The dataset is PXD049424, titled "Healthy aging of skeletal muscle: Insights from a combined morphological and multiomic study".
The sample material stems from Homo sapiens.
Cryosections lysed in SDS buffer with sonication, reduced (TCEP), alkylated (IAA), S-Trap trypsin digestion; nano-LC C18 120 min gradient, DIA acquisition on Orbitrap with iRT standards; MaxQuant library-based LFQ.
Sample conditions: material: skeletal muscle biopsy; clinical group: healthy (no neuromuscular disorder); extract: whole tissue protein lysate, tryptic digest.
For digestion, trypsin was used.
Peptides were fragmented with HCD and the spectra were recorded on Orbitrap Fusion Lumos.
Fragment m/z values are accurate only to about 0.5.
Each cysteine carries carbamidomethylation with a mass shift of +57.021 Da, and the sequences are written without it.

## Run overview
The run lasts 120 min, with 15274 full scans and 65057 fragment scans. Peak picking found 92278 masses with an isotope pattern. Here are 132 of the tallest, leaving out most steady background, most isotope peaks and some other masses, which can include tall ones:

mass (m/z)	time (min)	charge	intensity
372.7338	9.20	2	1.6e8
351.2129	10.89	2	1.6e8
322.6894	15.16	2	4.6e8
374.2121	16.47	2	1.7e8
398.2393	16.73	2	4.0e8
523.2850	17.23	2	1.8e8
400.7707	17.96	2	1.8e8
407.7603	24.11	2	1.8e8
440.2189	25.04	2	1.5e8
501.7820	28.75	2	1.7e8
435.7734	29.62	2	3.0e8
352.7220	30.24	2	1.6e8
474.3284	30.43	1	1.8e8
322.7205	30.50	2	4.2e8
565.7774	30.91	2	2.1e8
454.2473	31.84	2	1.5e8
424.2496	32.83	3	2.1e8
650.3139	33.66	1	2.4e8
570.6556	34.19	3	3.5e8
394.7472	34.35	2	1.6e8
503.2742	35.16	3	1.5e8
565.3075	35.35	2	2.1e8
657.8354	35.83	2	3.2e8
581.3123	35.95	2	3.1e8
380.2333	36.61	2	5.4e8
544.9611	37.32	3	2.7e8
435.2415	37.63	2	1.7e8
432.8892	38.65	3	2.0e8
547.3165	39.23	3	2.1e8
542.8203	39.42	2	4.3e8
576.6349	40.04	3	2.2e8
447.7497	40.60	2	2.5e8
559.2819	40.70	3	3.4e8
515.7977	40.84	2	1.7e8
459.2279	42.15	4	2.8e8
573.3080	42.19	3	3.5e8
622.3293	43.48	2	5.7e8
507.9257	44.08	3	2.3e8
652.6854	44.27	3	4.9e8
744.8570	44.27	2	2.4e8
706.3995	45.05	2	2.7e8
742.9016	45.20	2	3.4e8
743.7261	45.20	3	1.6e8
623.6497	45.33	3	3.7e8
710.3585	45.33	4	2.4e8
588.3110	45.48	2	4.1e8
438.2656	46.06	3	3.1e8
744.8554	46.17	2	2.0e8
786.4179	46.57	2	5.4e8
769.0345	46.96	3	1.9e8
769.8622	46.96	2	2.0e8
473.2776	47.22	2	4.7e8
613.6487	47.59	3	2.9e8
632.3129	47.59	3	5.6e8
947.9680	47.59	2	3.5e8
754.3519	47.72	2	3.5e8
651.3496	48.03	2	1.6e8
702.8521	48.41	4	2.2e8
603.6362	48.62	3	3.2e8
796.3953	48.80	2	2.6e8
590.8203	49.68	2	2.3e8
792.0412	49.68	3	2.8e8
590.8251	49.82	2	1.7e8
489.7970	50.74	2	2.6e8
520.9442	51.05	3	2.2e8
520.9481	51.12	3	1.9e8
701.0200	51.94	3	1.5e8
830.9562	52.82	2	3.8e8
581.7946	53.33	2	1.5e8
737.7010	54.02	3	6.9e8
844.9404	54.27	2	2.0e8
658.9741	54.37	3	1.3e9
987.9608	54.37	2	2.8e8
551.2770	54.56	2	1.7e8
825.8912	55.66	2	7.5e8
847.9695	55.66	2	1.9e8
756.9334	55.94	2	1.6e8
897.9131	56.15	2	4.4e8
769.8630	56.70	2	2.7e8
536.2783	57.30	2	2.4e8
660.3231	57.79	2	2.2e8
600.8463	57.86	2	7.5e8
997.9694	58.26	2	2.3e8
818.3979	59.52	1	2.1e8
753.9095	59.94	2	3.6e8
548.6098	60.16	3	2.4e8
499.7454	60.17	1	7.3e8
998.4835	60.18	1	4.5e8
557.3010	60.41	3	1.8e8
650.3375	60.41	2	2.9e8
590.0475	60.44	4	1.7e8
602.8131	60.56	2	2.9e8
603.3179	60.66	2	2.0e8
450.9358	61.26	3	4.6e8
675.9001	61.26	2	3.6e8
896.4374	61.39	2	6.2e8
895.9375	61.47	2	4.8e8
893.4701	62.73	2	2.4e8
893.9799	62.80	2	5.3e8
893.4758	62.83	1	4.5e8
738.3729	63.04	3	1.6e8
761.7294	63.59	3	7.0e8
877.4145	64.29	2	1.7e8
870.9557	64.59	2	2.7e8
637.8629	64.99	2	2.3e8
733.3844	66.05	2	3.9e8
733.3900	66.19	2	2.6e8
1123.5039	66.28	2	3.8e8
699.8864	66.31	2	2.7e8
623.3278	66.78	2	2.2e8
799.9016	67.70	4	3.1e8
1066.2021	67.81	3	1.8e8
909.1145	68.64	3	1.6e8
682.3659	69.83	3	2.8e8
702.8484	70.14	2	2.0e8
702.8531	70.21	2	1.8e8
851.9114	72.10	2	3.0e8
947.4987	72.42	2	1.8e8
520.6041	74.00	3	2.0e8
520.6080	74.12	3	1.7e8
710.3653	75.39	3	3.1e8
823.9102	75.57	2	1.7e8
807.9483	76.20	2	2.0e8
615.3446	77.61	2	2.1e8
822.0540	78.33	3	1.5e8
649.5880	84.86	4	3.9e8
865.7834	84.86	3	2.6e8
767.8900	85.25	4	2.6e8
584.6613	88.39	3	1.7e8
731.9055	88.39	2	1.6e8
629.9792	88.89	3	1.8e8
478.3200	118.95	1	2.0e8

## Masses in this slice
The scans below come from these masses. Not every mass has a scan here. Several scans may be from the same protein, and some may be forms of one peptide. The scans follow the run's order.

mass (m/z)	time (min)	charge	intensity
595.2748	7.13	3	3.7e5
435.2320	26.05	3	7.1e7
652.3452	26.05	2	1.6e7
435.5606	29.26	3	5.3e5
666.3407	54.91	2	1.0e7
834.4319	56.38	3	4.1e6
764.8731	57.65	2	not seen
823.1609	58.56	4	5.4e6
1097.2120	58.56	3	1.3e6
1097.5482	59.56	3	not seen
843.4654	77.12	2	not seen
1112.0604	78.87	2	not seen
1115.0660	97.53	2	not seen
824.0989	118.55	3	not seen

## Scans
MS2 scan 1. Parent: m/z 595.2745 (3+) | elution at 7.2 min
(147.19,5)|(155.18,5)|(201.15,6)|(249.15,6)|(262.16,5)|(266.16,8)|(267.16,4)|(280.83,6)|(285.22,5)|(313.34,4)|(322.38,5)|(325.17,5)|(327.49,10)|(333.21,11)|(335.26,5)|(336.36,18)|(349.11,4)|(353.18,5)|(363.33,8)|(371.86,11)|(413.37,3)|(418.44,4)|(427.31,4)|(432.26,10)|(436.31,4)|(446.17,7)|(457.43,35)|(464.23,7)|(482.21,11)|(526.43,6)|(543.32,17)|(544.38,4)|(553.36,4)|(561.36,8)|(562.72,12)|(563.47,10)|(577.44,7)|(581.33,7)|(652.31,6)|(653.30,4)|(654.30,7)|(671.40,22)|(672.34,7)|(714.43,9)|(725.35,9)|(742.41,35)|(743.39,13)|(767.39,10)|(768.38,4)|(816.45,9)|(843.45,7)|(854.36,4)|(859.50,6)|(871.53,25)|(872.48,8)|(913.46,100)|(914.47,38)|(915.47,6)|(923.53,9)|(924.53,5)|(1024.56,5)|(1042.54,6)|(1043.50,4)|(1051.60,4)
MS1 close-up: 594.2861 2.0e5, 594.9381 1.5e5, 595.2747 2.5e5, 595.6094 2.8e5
Peaks accounted for: 147.19 y1 | 262.16 y2 | 285.22 b2 | 333.21 y3 | 336.36 b5^2+ | 371.86 b6^2+ | 432.26 y4 | 436.31 b7^2+ | 457.43 y9^2+ | 543.32 b4 | 561.36 y5 | 654.30 b5-NH3 | 671.40 b5 | 672.34 b5 iso1 | 714.43 a6 | 725.35 b6-NH3 | 742.41 b6 | 743.39 b6 iso1 | 816.45 y8 | 843.45 a7 | 871.53 b7 | 872.48 b7 iso1 | 913.46 y9 | 914.47 y9 iso1 | 1024.56 y10-H2O | 1042.54 y10 | 1043.50 y10 iso1
Sequence: QREEQAEPD(-h2o)GTEVADK
Reliability: weak, 50%
Not ruled out: QREEQAEPDGT(-h2o)EVADK - very weak, 35%
The peaks do not settle the modification site.

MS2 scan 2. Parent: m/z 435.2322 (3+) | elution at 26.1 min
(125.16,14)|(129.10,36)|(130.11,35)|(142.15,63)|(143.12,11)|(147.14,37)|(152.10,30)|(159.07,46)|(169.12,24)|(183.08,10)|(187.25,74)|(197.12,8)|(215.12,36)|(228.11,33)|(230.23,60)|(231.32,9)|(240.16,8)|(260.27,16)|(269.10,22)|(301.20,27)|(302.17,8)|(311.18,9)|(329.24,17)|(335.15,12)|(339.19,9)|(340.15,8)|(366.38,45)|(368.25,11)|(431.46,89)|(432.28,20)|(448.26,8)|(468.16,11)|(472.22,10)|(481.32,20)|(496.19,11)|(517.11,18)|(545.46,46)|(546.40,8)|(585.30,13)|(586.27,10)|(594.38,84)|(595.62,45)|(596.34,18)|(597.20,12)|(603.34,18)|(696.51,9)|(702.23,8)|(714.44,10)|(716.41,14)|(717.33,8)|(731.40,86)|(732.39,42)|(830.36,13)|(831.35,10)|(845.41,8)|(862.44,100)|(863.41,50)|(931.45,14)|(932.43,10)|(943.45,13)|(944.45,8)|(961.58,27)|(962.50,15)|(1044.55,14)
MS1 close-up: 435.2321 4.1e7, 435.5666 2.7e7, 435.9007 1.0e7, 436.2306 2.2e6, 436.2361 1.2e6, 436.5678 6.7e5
Peaks accounted for: 129.10 y1-H2O | 147.14 y1 | 187.25 a2 | 197.12 b2-H2O | 215.12 b2 | 260.27 y2 | 366.38 y6^2+ | 431.46 y4 or y7^2+ | 481.32 y8^2+ | 517.11 y9^2+ | 545.46 y10^2+ | 594.38 y5 | 731.40 y6 | 732.39 y6 iso1 | 845.41 y7-NH3 or a8 | 862.44 y7 | 863.41 y7 iso1 | 961.58 y8 | 962.50 y8 iso1 | 1044.55 b10
Sequence: LTGAVMHYGNLK
Reliability: very strong, 99%

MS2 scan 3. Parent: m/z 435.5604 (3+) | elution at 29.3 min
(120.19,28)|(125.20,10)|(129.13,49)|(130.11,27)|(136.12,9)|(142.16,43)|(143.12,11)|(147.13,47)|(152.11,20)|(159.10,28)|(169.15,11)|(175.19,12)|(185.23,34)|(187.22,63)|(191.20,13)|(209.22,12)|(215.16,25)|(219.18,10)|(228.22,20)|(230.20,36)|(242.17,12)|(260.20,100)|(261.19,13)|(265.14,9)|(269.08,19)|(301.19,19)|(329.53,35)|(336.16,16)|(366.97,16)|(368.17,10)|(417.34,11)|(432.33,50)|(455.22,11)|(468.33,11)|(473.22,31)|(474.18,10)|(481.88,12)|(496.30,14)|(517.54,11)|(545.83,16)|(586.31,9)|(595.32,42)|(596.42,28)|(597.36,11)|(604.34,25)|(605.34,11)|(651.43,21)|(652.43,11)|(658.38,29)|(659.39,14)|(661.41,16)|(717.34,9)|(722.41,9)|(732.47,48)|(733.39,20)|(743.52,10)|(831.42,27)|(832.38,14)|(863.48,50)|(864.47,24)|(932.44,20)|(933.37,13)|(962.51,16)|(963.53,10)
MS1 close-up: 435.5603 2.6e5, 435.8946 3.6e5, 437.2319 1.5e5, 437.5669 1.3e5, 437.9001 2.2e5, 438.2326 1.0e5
Relative to scan 2, the neutral mass is about 0.98 Da heavier. Shared peaks include that scan's b2, y1, y2, y9^2+ and y10^2+.
Peaks accounted for: 129.13 y1-H2O | 136.12 imm. Y | 147.13 y1 | 187.22 a2 | 215.16 b2 | 242.17 y2-H2O | 260.20 y2 | 366.97 y6^2+ | 432.33 y4 or y7^2+ | 481.88 y8^2+ | 517.54 y9^2+ | 545.83 y10^2+ | 595.32 y5 | 732.47 y6 | 733.39 y6 iso1 | 863.48 y7 | 864.47 y7 iso1 | 962.51 y8 | 963.53 y8 iso1
Sequence: LTGAVMHYGN(deam)LK
Reliability: strong, 95%

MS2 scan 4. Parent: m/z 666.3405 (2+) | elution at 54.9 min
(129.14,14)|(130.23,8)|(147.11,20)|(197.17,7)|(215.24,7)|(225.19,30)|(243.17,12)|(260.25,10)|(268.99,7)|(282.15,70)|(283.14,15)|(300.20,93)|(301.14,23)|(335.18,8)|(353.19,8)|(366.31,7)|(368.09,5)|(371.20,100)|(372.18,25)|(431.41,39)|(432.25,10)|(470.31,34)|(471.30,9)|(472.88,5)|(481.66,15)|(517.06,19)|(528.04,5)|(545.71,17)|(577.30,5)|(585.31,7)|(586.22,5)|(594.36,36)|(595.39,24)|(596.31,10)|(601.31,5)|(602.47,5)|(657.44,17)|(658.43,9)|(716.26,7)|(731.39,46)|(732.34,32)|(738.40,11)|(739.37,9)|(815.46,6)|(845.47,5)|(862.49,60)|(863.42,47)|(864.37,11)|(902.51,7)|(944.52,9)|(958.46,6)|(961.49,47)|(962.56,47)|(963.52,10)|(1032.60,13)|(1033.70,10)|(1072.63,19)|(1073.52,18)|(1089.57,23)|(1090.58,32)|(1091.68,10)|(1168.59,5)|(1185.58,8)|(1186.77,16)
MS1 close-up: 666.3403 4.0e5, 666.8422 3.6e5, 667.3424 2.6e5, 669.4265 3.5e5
Against scan 2, this peptide measures about 27.99 Da heavier. The peaks in common include that scan's y1, y2, y5, y6, y6^2+, y7, y8 and y9^2+. Shifted by that mass: scan 2's b2 to 243.17.
Peaks accounted for: 129.14 y1-H2O | 147.11 y1 | 215.24 a2 | 225.19 b2-H2O | 243.17 b2 | 260.25 y2 | 282.15 b3-H2O | 300.20 b3 | 353.19 b4-H2O | 366.31 y6^2+ | 371.20 b4 | 372.18 b4 iso1 | 431.41 y4 | 432.25 y4 iso1 | 470.31 b5 | 471.30 b5 iso1 | 517.06 y9^2+ | 577.30 y5-NH3 | 594.36 y5 | 601.31 b6 | 657.44 precursor-H2O^2+ | 731.39 y6 | 738.40 b7 | 845.47 y7-NH3 | 862.49 y7 | 944.52 y8-NH3 | 958.46 b9 | 961.49 y8 | 1032.60 y9 | 1033.70 y9 iso1 | 1072.63 b10 or y10-NH3 | 1089.57 y10 | 1168.59 b11-NH3 | 1185.58 b11
Sequence: (fo)-LTGAVMHYGNLK
Reliability: strong, 85%
Not ruled out: other - very weak, 15%

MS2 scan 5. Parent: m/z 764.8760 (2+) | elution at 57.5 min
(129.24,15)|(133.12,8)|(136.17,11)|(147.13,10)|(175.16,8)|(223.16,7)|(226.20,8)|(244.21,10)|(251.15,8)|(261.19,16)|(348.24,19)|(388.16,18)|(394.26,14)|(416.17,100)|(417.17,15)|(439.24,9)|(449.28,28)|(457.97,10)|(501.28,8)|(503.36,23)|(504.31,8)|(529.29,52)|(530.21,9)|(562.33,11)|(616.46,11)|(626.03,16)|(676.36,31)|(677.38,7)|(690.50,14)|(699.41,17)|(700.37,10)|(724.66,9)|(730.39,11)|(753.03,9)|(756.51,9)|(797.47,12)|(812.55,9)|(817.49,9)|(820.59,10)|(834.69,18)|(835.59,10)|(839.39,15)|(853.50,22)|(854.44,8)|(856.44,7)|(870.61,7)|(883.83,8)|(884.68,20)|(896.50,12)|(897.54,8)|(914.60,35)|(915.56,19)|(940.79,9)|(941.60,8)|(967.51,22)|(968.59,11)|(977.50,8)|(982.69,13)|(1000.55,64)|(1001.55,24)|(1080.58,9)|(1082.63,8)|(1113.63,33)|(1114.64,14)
Peaks accounted for: 129.24 y1-H2O | 136.17 imm. Y | 147.13 y1 | 244.21 y2-NH3 | 251.15 a2 | 261.19 y2 | 348.24 y3 | 388.16 a3 | 416.17 b3 | 417.17 b3 iso1 | 449.28 y4 | 501.28 a4 | 529.29 b4 | 530.21 b4 iso1 | 562.33 y5 | 626.03 y10^2+ or b10-H2O^2+ | 676.36 b5 | 677.38 b5 iso1 | 690.50 y6 | 839.39 b6 | 853.50 y7 | 854.44 y7 iso1 | 967.51 b7 | 968.59 b7 iso1 | 1000.55 y8 | 1001.55 y8 iso1 | 1080.58 b8 | 1113.63 y9 | 1114.64 y9 iso1
Sequence: (fo)-SYHIFYQITSNK
Reliability: strong, 85%
Not ruled out: other - very weak, 15%

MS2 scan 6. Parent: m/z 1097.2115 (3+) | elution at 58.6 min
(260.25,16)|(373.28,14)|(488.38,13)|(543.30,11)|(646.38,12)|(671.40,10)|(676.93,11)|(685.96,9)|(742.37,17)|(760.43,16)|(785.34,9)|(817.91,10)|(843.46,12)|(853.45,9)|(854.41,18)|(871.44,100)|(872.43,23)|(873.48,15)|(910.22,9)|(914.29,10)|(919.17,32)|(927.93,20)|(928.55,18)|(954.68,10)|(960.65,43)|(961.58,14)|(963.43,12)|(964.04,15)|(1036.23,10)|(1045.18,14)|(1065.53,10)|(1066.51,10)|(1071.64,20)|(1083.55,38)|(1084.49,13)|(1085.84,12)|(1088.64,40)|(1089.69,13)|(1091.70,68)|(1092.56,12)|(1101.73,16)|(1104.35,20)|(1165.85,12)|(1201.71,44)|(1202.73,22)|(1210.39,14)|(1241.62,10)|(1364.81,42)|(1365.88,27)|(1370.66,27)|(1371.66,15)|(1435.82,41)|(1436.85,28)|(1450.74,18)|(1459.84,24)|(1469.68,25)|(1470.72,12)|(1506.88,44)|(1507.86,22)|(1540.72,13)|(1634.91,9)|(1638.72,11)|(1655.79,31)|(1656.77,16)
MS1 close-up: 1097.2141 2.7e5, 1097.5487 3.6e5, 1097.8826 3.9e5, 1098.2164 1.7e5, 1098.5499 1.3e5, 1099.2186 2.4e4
Peaks accounted for: 260.25 y2 | 373.28 y3 | 488.38 y4 | 543.30 b4 | 646.38 y6 | 671.40 b5 | 685.96 b12^2+ | 742.37 b6 | 760.43 y7 | 817.91 y15^2+ | 843.46 a7 | 853.45 b7-H2O | 854.41 b7-NH3 | 871.44 b7 | 872.43 b7 iso1 | 919.17 b17-H2O^2+ | 927.93 b17^2+ | 954.68 b18-H2O^2+ | 960.65 y9 or y18^2+ | 963.43 b18^2+ | 1036.23 b19-H2O^2+ | 1045.18 b19^2+ | 1065.53 b9-H2O | 1066.51 b9-NH3 | 1071.64 y10-NH3 | 1083.55 b9 | 1084.49 b9 iso1 | 1088.64 y10 | 1089.69 y10 iso1 | 1101.73 b20^2+ | 1104.35 y21^2+ | 1165.85 b21^2+ | 1201.71 y11 | 1202.73 y11 iso1 | 1210.39 y23^2+ | 1241.62 b11 | 1364.81 y12 | 1365.88 y12 iso1 | 1370.66 b12 | 1371.66 b12 iso1 | 1435.82 y13 | 1436.85 y13 iso1 | 1469.68 b13 | 1470.72 b13 iso1 | 1506.88 y14 | 1507.86 y14 iso1 | 1540.72 b14 | 1634.91 y15 | 1638.72 b15-NH3 | 1655.79 b15 | 1656.77 b15 iso1
Sequence: QREEQAEPDGTEVADKAAYLQSLNSADLLK
Reliability: very strong, 99%

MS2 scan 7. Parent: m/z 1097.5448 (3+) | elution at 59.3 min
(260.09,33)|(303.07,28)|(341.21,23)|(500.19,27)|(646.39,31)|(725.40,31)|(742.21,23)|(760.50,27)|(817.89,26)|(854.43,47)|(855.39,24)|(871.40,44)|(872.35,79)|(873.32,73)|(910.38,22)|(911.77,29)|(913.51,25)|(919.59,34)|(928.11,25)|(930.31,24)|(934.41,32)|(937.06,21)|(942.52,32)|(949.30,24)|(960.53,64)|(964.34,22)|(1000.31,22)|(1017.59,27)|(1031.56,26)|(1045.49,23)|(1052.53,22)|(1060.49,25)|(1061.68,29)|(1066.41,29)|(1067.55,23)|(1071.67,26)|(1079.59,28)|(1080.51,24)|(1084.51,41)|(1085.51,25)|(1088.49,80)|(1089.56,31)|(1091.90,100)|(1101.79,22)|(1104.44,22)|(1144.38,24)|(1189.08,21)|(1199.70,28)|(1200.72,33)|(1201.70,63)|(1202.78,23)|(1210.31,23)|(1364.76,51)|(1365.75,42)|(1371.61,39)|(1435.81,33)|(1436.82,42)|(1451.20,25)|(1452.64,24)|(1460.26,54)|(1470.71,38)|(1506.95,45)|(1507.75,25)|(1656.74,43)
Compared with scan 6, this peptide measures about 1.00 Da heavier. Shared peaks include scan 6's y10, y11, y12, y13, y14, y15^2+, y21^2+ and y23^2+.
Peaks accounted for: 260.09 y2 | 646.39 y6 | 760.50 y7 | 817.89 y15^2+ | 872.35 b7 | 911.77 b25^3+ | 919.59 b17-H2O^2+ | 942.52 y9-H2O | 960.53 y9 | 964.34 b18^2+ | 1045.49 b19^2+ | 1071.67 y10-NH3 | 1084.51 b9 | 1085.51 b9 iso1 | 1088.49 y10 | 1089.56 y10 iso1 | 1091.90 precursor-H2O^3+ | 1104.44 y21^2+ | 1200.72 b22-H2O^2+ | 1201.70 y11 | 1202.78 y11 iso1 | 1210.31 y23^2+ | 1364.76 y12 | 1365.75 y12 iso1 | 1371.61 b12 | 1435.81 y13 | 1452.64 b13-H2O | 1470.71 b13 | 1506.95 y14 | 1656.74 b15
Sequence: Q(deam)REEQAEPDGTEVADKAAYLQSLNSADLLK
Reliability: weak, 60%
Not ruled out: QREEQ(deam)AEPDGTEVADKAAYLQSLNSADLLK - very weak, 30%
The peaks do not settle the modification site.

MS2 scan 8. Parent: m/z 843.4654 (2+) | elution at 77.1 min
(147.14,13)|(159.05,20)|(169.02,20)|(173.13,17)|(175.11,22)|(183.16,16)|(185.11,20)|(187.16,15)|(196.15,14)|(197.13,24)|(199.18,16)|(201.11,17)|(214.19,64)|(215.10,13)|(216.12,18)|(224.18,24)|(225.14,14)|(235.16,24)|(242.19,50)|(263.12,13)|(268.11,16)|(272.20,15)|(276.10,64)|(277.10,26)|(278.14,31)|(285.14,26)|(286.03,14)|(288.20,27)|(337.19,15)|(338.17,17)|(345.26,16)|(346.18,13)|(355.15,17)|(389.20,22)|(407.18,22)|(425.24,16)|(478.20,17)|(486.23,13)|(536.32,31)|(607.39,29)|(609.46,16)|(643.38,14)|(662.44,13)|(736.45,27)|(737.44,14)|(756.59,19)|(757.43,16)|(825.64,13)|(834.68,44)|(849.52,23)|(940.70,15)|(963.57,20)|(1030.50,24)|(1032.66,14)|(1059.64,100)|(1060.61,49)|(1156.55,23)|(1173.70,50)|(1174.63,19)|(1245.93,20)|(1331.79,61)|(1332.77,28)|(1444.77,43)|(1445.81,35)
Peaks accounted for: 147.14 y1 | 201.11 y2-NH3 | 214.19 a2 | 224.18 b2-H2O | 242.19 b2 | 337.19 b3-H2O | 338.17 b3-NH3 | 355.15 b3 | 389.20 y4 | 425.24 b4-NH3 or y8^2+ | 536.32 y5 | 607.39 y6 | 609.46 b6-H2O | 736.45 y7 | 737.44 y7 iso1 | 834.68 precursor-H2O^2+ | 849.52 y8 | 1059.64 y10 | 1060.61 y10 iso1 | 1173.70 y11 | 1174.63 y11 iso1 | 1331.79 y13 | 1332.77 y13 iso1 | 1444.77 y14 | 1445.81 y14 iso1
Sequence: QIISANPLLEAFGNAK
Reliability: very strong, 99%

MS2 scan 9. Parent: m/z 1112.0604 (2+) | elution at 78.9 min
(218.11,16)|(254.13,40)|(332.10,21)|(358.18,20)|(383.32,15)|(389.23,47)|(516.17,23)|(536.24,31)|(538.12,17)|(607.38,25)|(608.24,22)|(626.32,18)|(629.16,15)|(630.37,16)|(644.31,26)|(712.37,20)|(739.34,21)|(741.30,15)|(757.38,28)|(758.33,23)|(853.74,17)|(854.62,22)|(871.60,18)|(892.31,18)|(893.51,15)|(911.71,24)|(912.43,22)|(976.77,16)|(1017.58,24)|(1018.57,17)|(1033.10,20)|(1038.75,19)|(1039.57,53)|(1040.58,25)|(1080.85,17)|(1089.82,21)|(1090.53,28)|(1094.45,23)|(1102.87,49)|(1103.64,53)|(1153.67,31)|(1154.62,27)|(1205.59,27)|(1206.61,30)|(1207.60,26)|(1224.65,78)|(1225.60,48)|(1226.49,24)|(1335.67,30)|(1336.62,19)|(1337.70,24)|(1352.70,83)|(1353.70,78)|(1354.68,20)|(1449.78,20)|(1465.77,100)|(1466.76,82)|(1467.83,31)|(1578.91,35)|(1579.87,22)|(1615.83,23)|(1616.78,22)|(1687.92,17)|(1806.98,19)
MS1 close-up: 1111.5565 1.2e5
Compared with scan 8, the neutral mass is about 537.19 Da heavier. Recurring here: scan 8's y4, y5 and y6.
Peaks accounted for: 218.11 y2 | 254.13 b3-H2O | 332.10 y3 | 383.32 b4-H2O | 389.23 y4 | 516.17 b5 | 536.24 y5 | 607.38 y6 | 626.32 b6-H2O | 644.31 b6 | 739.34 b7-H2O | 741.30 y7-NH3 | 757.38 b7 | 758.33 y7 | 854.62 y16^2+ | 871.60 y8 | 912.43 y17^2+ | 976.77 y18^2+ | 1033.10 y19^2+ | 1102.87 precursor-H2O^2+ | 1335.67 b13-NH3 or y13-H2O | 1352.70 b13 | 1353.70 y13 | 1354.68 y13 iso1 | 1449.78 y14-NH3 | 1465.77 b14 | 1466.76 y14 | 1467.83 y14 iso1 | 1579.87 y15 | 1687.92 b16 | 1806.98 a17
Sequence: GTLEDQIISANPLLEAFGNAK with a sodium ion in place of a proton (+21.982 Da) (unlocalised)
Reliability: strong, 90%

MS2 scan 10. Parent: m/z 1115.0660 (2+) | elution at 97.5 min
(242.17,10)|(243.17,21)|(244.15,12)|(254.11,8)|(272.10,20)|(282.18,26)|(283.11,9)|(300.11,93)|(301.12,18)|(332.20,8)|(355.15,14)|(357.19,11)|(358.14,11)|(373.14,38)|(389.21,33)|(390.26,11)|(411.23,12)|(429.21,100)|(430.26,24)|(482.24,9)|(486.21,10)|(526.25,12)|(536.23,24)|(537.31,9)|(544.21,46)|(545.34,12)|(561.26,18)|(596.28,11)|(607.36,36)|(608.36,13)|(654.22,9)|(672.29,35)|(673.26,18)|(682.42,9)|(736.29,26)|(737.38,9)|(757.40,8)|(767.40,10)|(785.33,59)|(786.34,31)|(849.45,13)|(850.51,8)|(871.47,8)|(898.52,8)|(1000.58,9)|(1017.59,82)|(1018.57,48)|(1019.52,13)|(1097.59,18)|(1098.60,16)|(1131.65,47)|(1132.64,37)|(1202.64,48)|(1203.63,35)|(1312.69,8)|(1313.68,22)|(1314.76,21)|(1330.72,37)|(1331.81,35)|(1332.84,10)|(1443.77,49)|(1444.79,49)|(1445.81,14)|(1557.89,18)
Against scan 9, the neutral mass is about 6.01 Da heavier. The peaks in common include that scan's y3, y4, y5 and y6.
Peaks accounted for: 272.10 a3 | 282.18 b3-H2O | 300.11 b3 | 332.20 y3 | 389.21 y4 | 390.26 y4 iso1 | 411.23 b4-H2O | 429.21 b4 | 430.26 b4 iso1 | 526.25 b5-H2O | 536.23 y5 | 537.31 y5 iso1 | 544.21 b5 | 545.34 b5 iso1 | 607.36 y6 | 608.36 y6 iso1 | 654.22 b6-H2O | 672.29 b6 | 673.26 b6 iso1 | 736.29 y7 | 737.38 y7 iso1 | 757.40 a7 | 767.40 b7-H2O | 785.33 b7 | 786.34 b7 iso1 | 849.45 y8 | 850.51 y8 iso1 | 898.52 b8 | 1313.68 y13-H2O | 1314.76 y13-H2O iso1 | 1444.79 y14 | 1445.81 y14 iso1 | 1557.89 y15
Sequence: (fo)-GTLEDQIISANPLLEAFGNAK
Reliability: strong, 85%
Not ruled out: other - very weak, 15%

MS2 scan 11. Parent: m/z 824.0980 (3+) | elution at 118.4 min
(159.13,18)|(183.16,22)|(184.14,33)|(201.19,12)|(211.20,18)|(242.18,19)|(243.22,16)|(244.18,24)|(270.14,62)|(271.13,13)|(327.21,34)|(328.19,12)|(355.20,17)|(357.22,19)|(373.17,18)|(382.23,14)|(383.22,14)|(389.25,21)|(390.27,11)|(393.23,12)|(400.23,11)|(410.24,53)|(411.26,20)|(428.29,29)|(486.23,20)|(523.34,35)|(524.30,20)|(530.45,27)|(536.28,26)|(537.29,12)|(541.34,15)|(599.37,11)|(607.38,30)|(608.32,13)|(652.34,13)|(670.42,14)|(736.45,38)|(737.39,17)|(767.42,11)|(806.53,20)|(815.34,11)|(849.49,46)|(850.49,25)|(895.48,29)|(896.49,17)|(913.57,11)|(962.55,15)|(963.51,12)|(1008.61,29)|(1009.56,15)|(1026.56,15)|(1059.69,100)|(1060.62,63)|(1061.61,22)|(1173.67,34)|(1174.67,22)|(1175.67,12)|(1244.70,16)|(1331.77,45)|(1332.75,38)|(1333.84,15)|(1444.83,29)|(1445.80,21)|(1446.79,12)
Against scan 10, this peptide measures about 241.15 Da heavier. Shared peaks include scan 10's y4, y5, y6, y7, y8 and y14. Moved by the same mass: that scan's b3 to 541.34 (b5 here), b4 to 670.42 (b6 here), b6 to 913.57 (b8 here), b7 to 1026.56 (b9 here).
Peaks accounted for: 201.19 y2-NH3 | 242.18 a2 | 270.14 b2 | 327.21 b3 | 389.25 y4 | 400.23 a4 | 410.24 b4-H2O | 428.29 b4 | 523.34 b5-H2O | 530.45 y10^2+ | 536.28 y5 | 537.29 y5 iso1 | 541.34 b5 | 607.38 y6 | 608.32 y6 iso1 | 652.34 b6-H2O | 670.42 b6 | 736.45 y7 | 737.39 y7 iso1 | 767.42 b7-H2O | 849.49 y8 | 850.49 y8 iso1 | 895.48 b8-H2O | 913.57 b8 | 962.55 y9 | 1008.61 b9-H2O | 1026.56 b9 | 1059.69 y10 | 1060.62 y10 iso1 | 1173.67 y11 | 1174.67 y11 iso1 | 1244.70 y12 | 1331.77 y13 | 1332.75 y13 iso1 | 1444.83 y14 | 1445.80 y14 iso1
Sequence: (fo)-IQGTLEDQIISANPLLEAFGNAK
Reliability: strong, 85%
Not ruled out: other - very weak, 15%

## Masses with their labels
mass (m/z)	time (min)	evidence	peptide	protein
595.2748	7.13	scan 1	QREEQAEPD(-h2o)GTEVADK (site uncertain)	MYH2 (or a close relative)
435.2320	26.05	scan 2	LTGAVMHYGNLK	MYH2
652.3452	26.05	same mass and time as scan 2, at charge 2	LTGAVMHYGNLK	MYH2
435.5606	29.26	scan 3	LTGAVMHYGN(deam)LK	MYH2
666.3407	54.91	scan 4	(fo)-LTGAVMHYGNLK	MYH2
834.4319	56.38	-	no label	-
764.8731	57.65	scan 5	(fo)-SYHIFYQITSNK	MYH2 (or a close relative)
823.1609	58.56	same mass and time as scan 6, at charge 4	QREEQAEPDGTEVADKAAYLQSLNSADLLK	MYH2 (or a close relative)
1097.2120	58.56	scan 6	QREEQAEPDGTEVADKAAYLQSLNSADLLK	MYH2 (or a close relative)
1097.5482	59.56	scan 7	Q(deam)REEQAEPDGTEVADKAAYLQSLNSADLLK (site uncertain)	MYH2 (or a close relative)
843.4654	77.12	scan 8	QIISANPLLEAFGNAK	MYH2 (or a close relative)
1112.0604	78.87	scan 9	GTLEDQIISANPLLEAFGNAK, carrying a sodium ion in place of a proton (+21.982 Da) at an undetermined site	MYH2 (or a close relative)
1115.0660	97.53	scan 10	(fo)-GTLEDQIISANPLLEAFGNAK	MYH2 (or a close relative)
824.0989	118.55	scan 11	(fo)-IQGTLEDQIISANPLLEAFGNAK	MYH2

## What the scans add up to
- Scans 1, 2, 3, 4, 5, 6, 7, 8, 9, 10 and 11: 7 peptides of Myosin-2 (MYH2, Q9UKX2). These scans cover residues 215-237, 285-296, 355-366 and 371-400 of its 1941 residues. 5 of the peptides could also come from a close relative.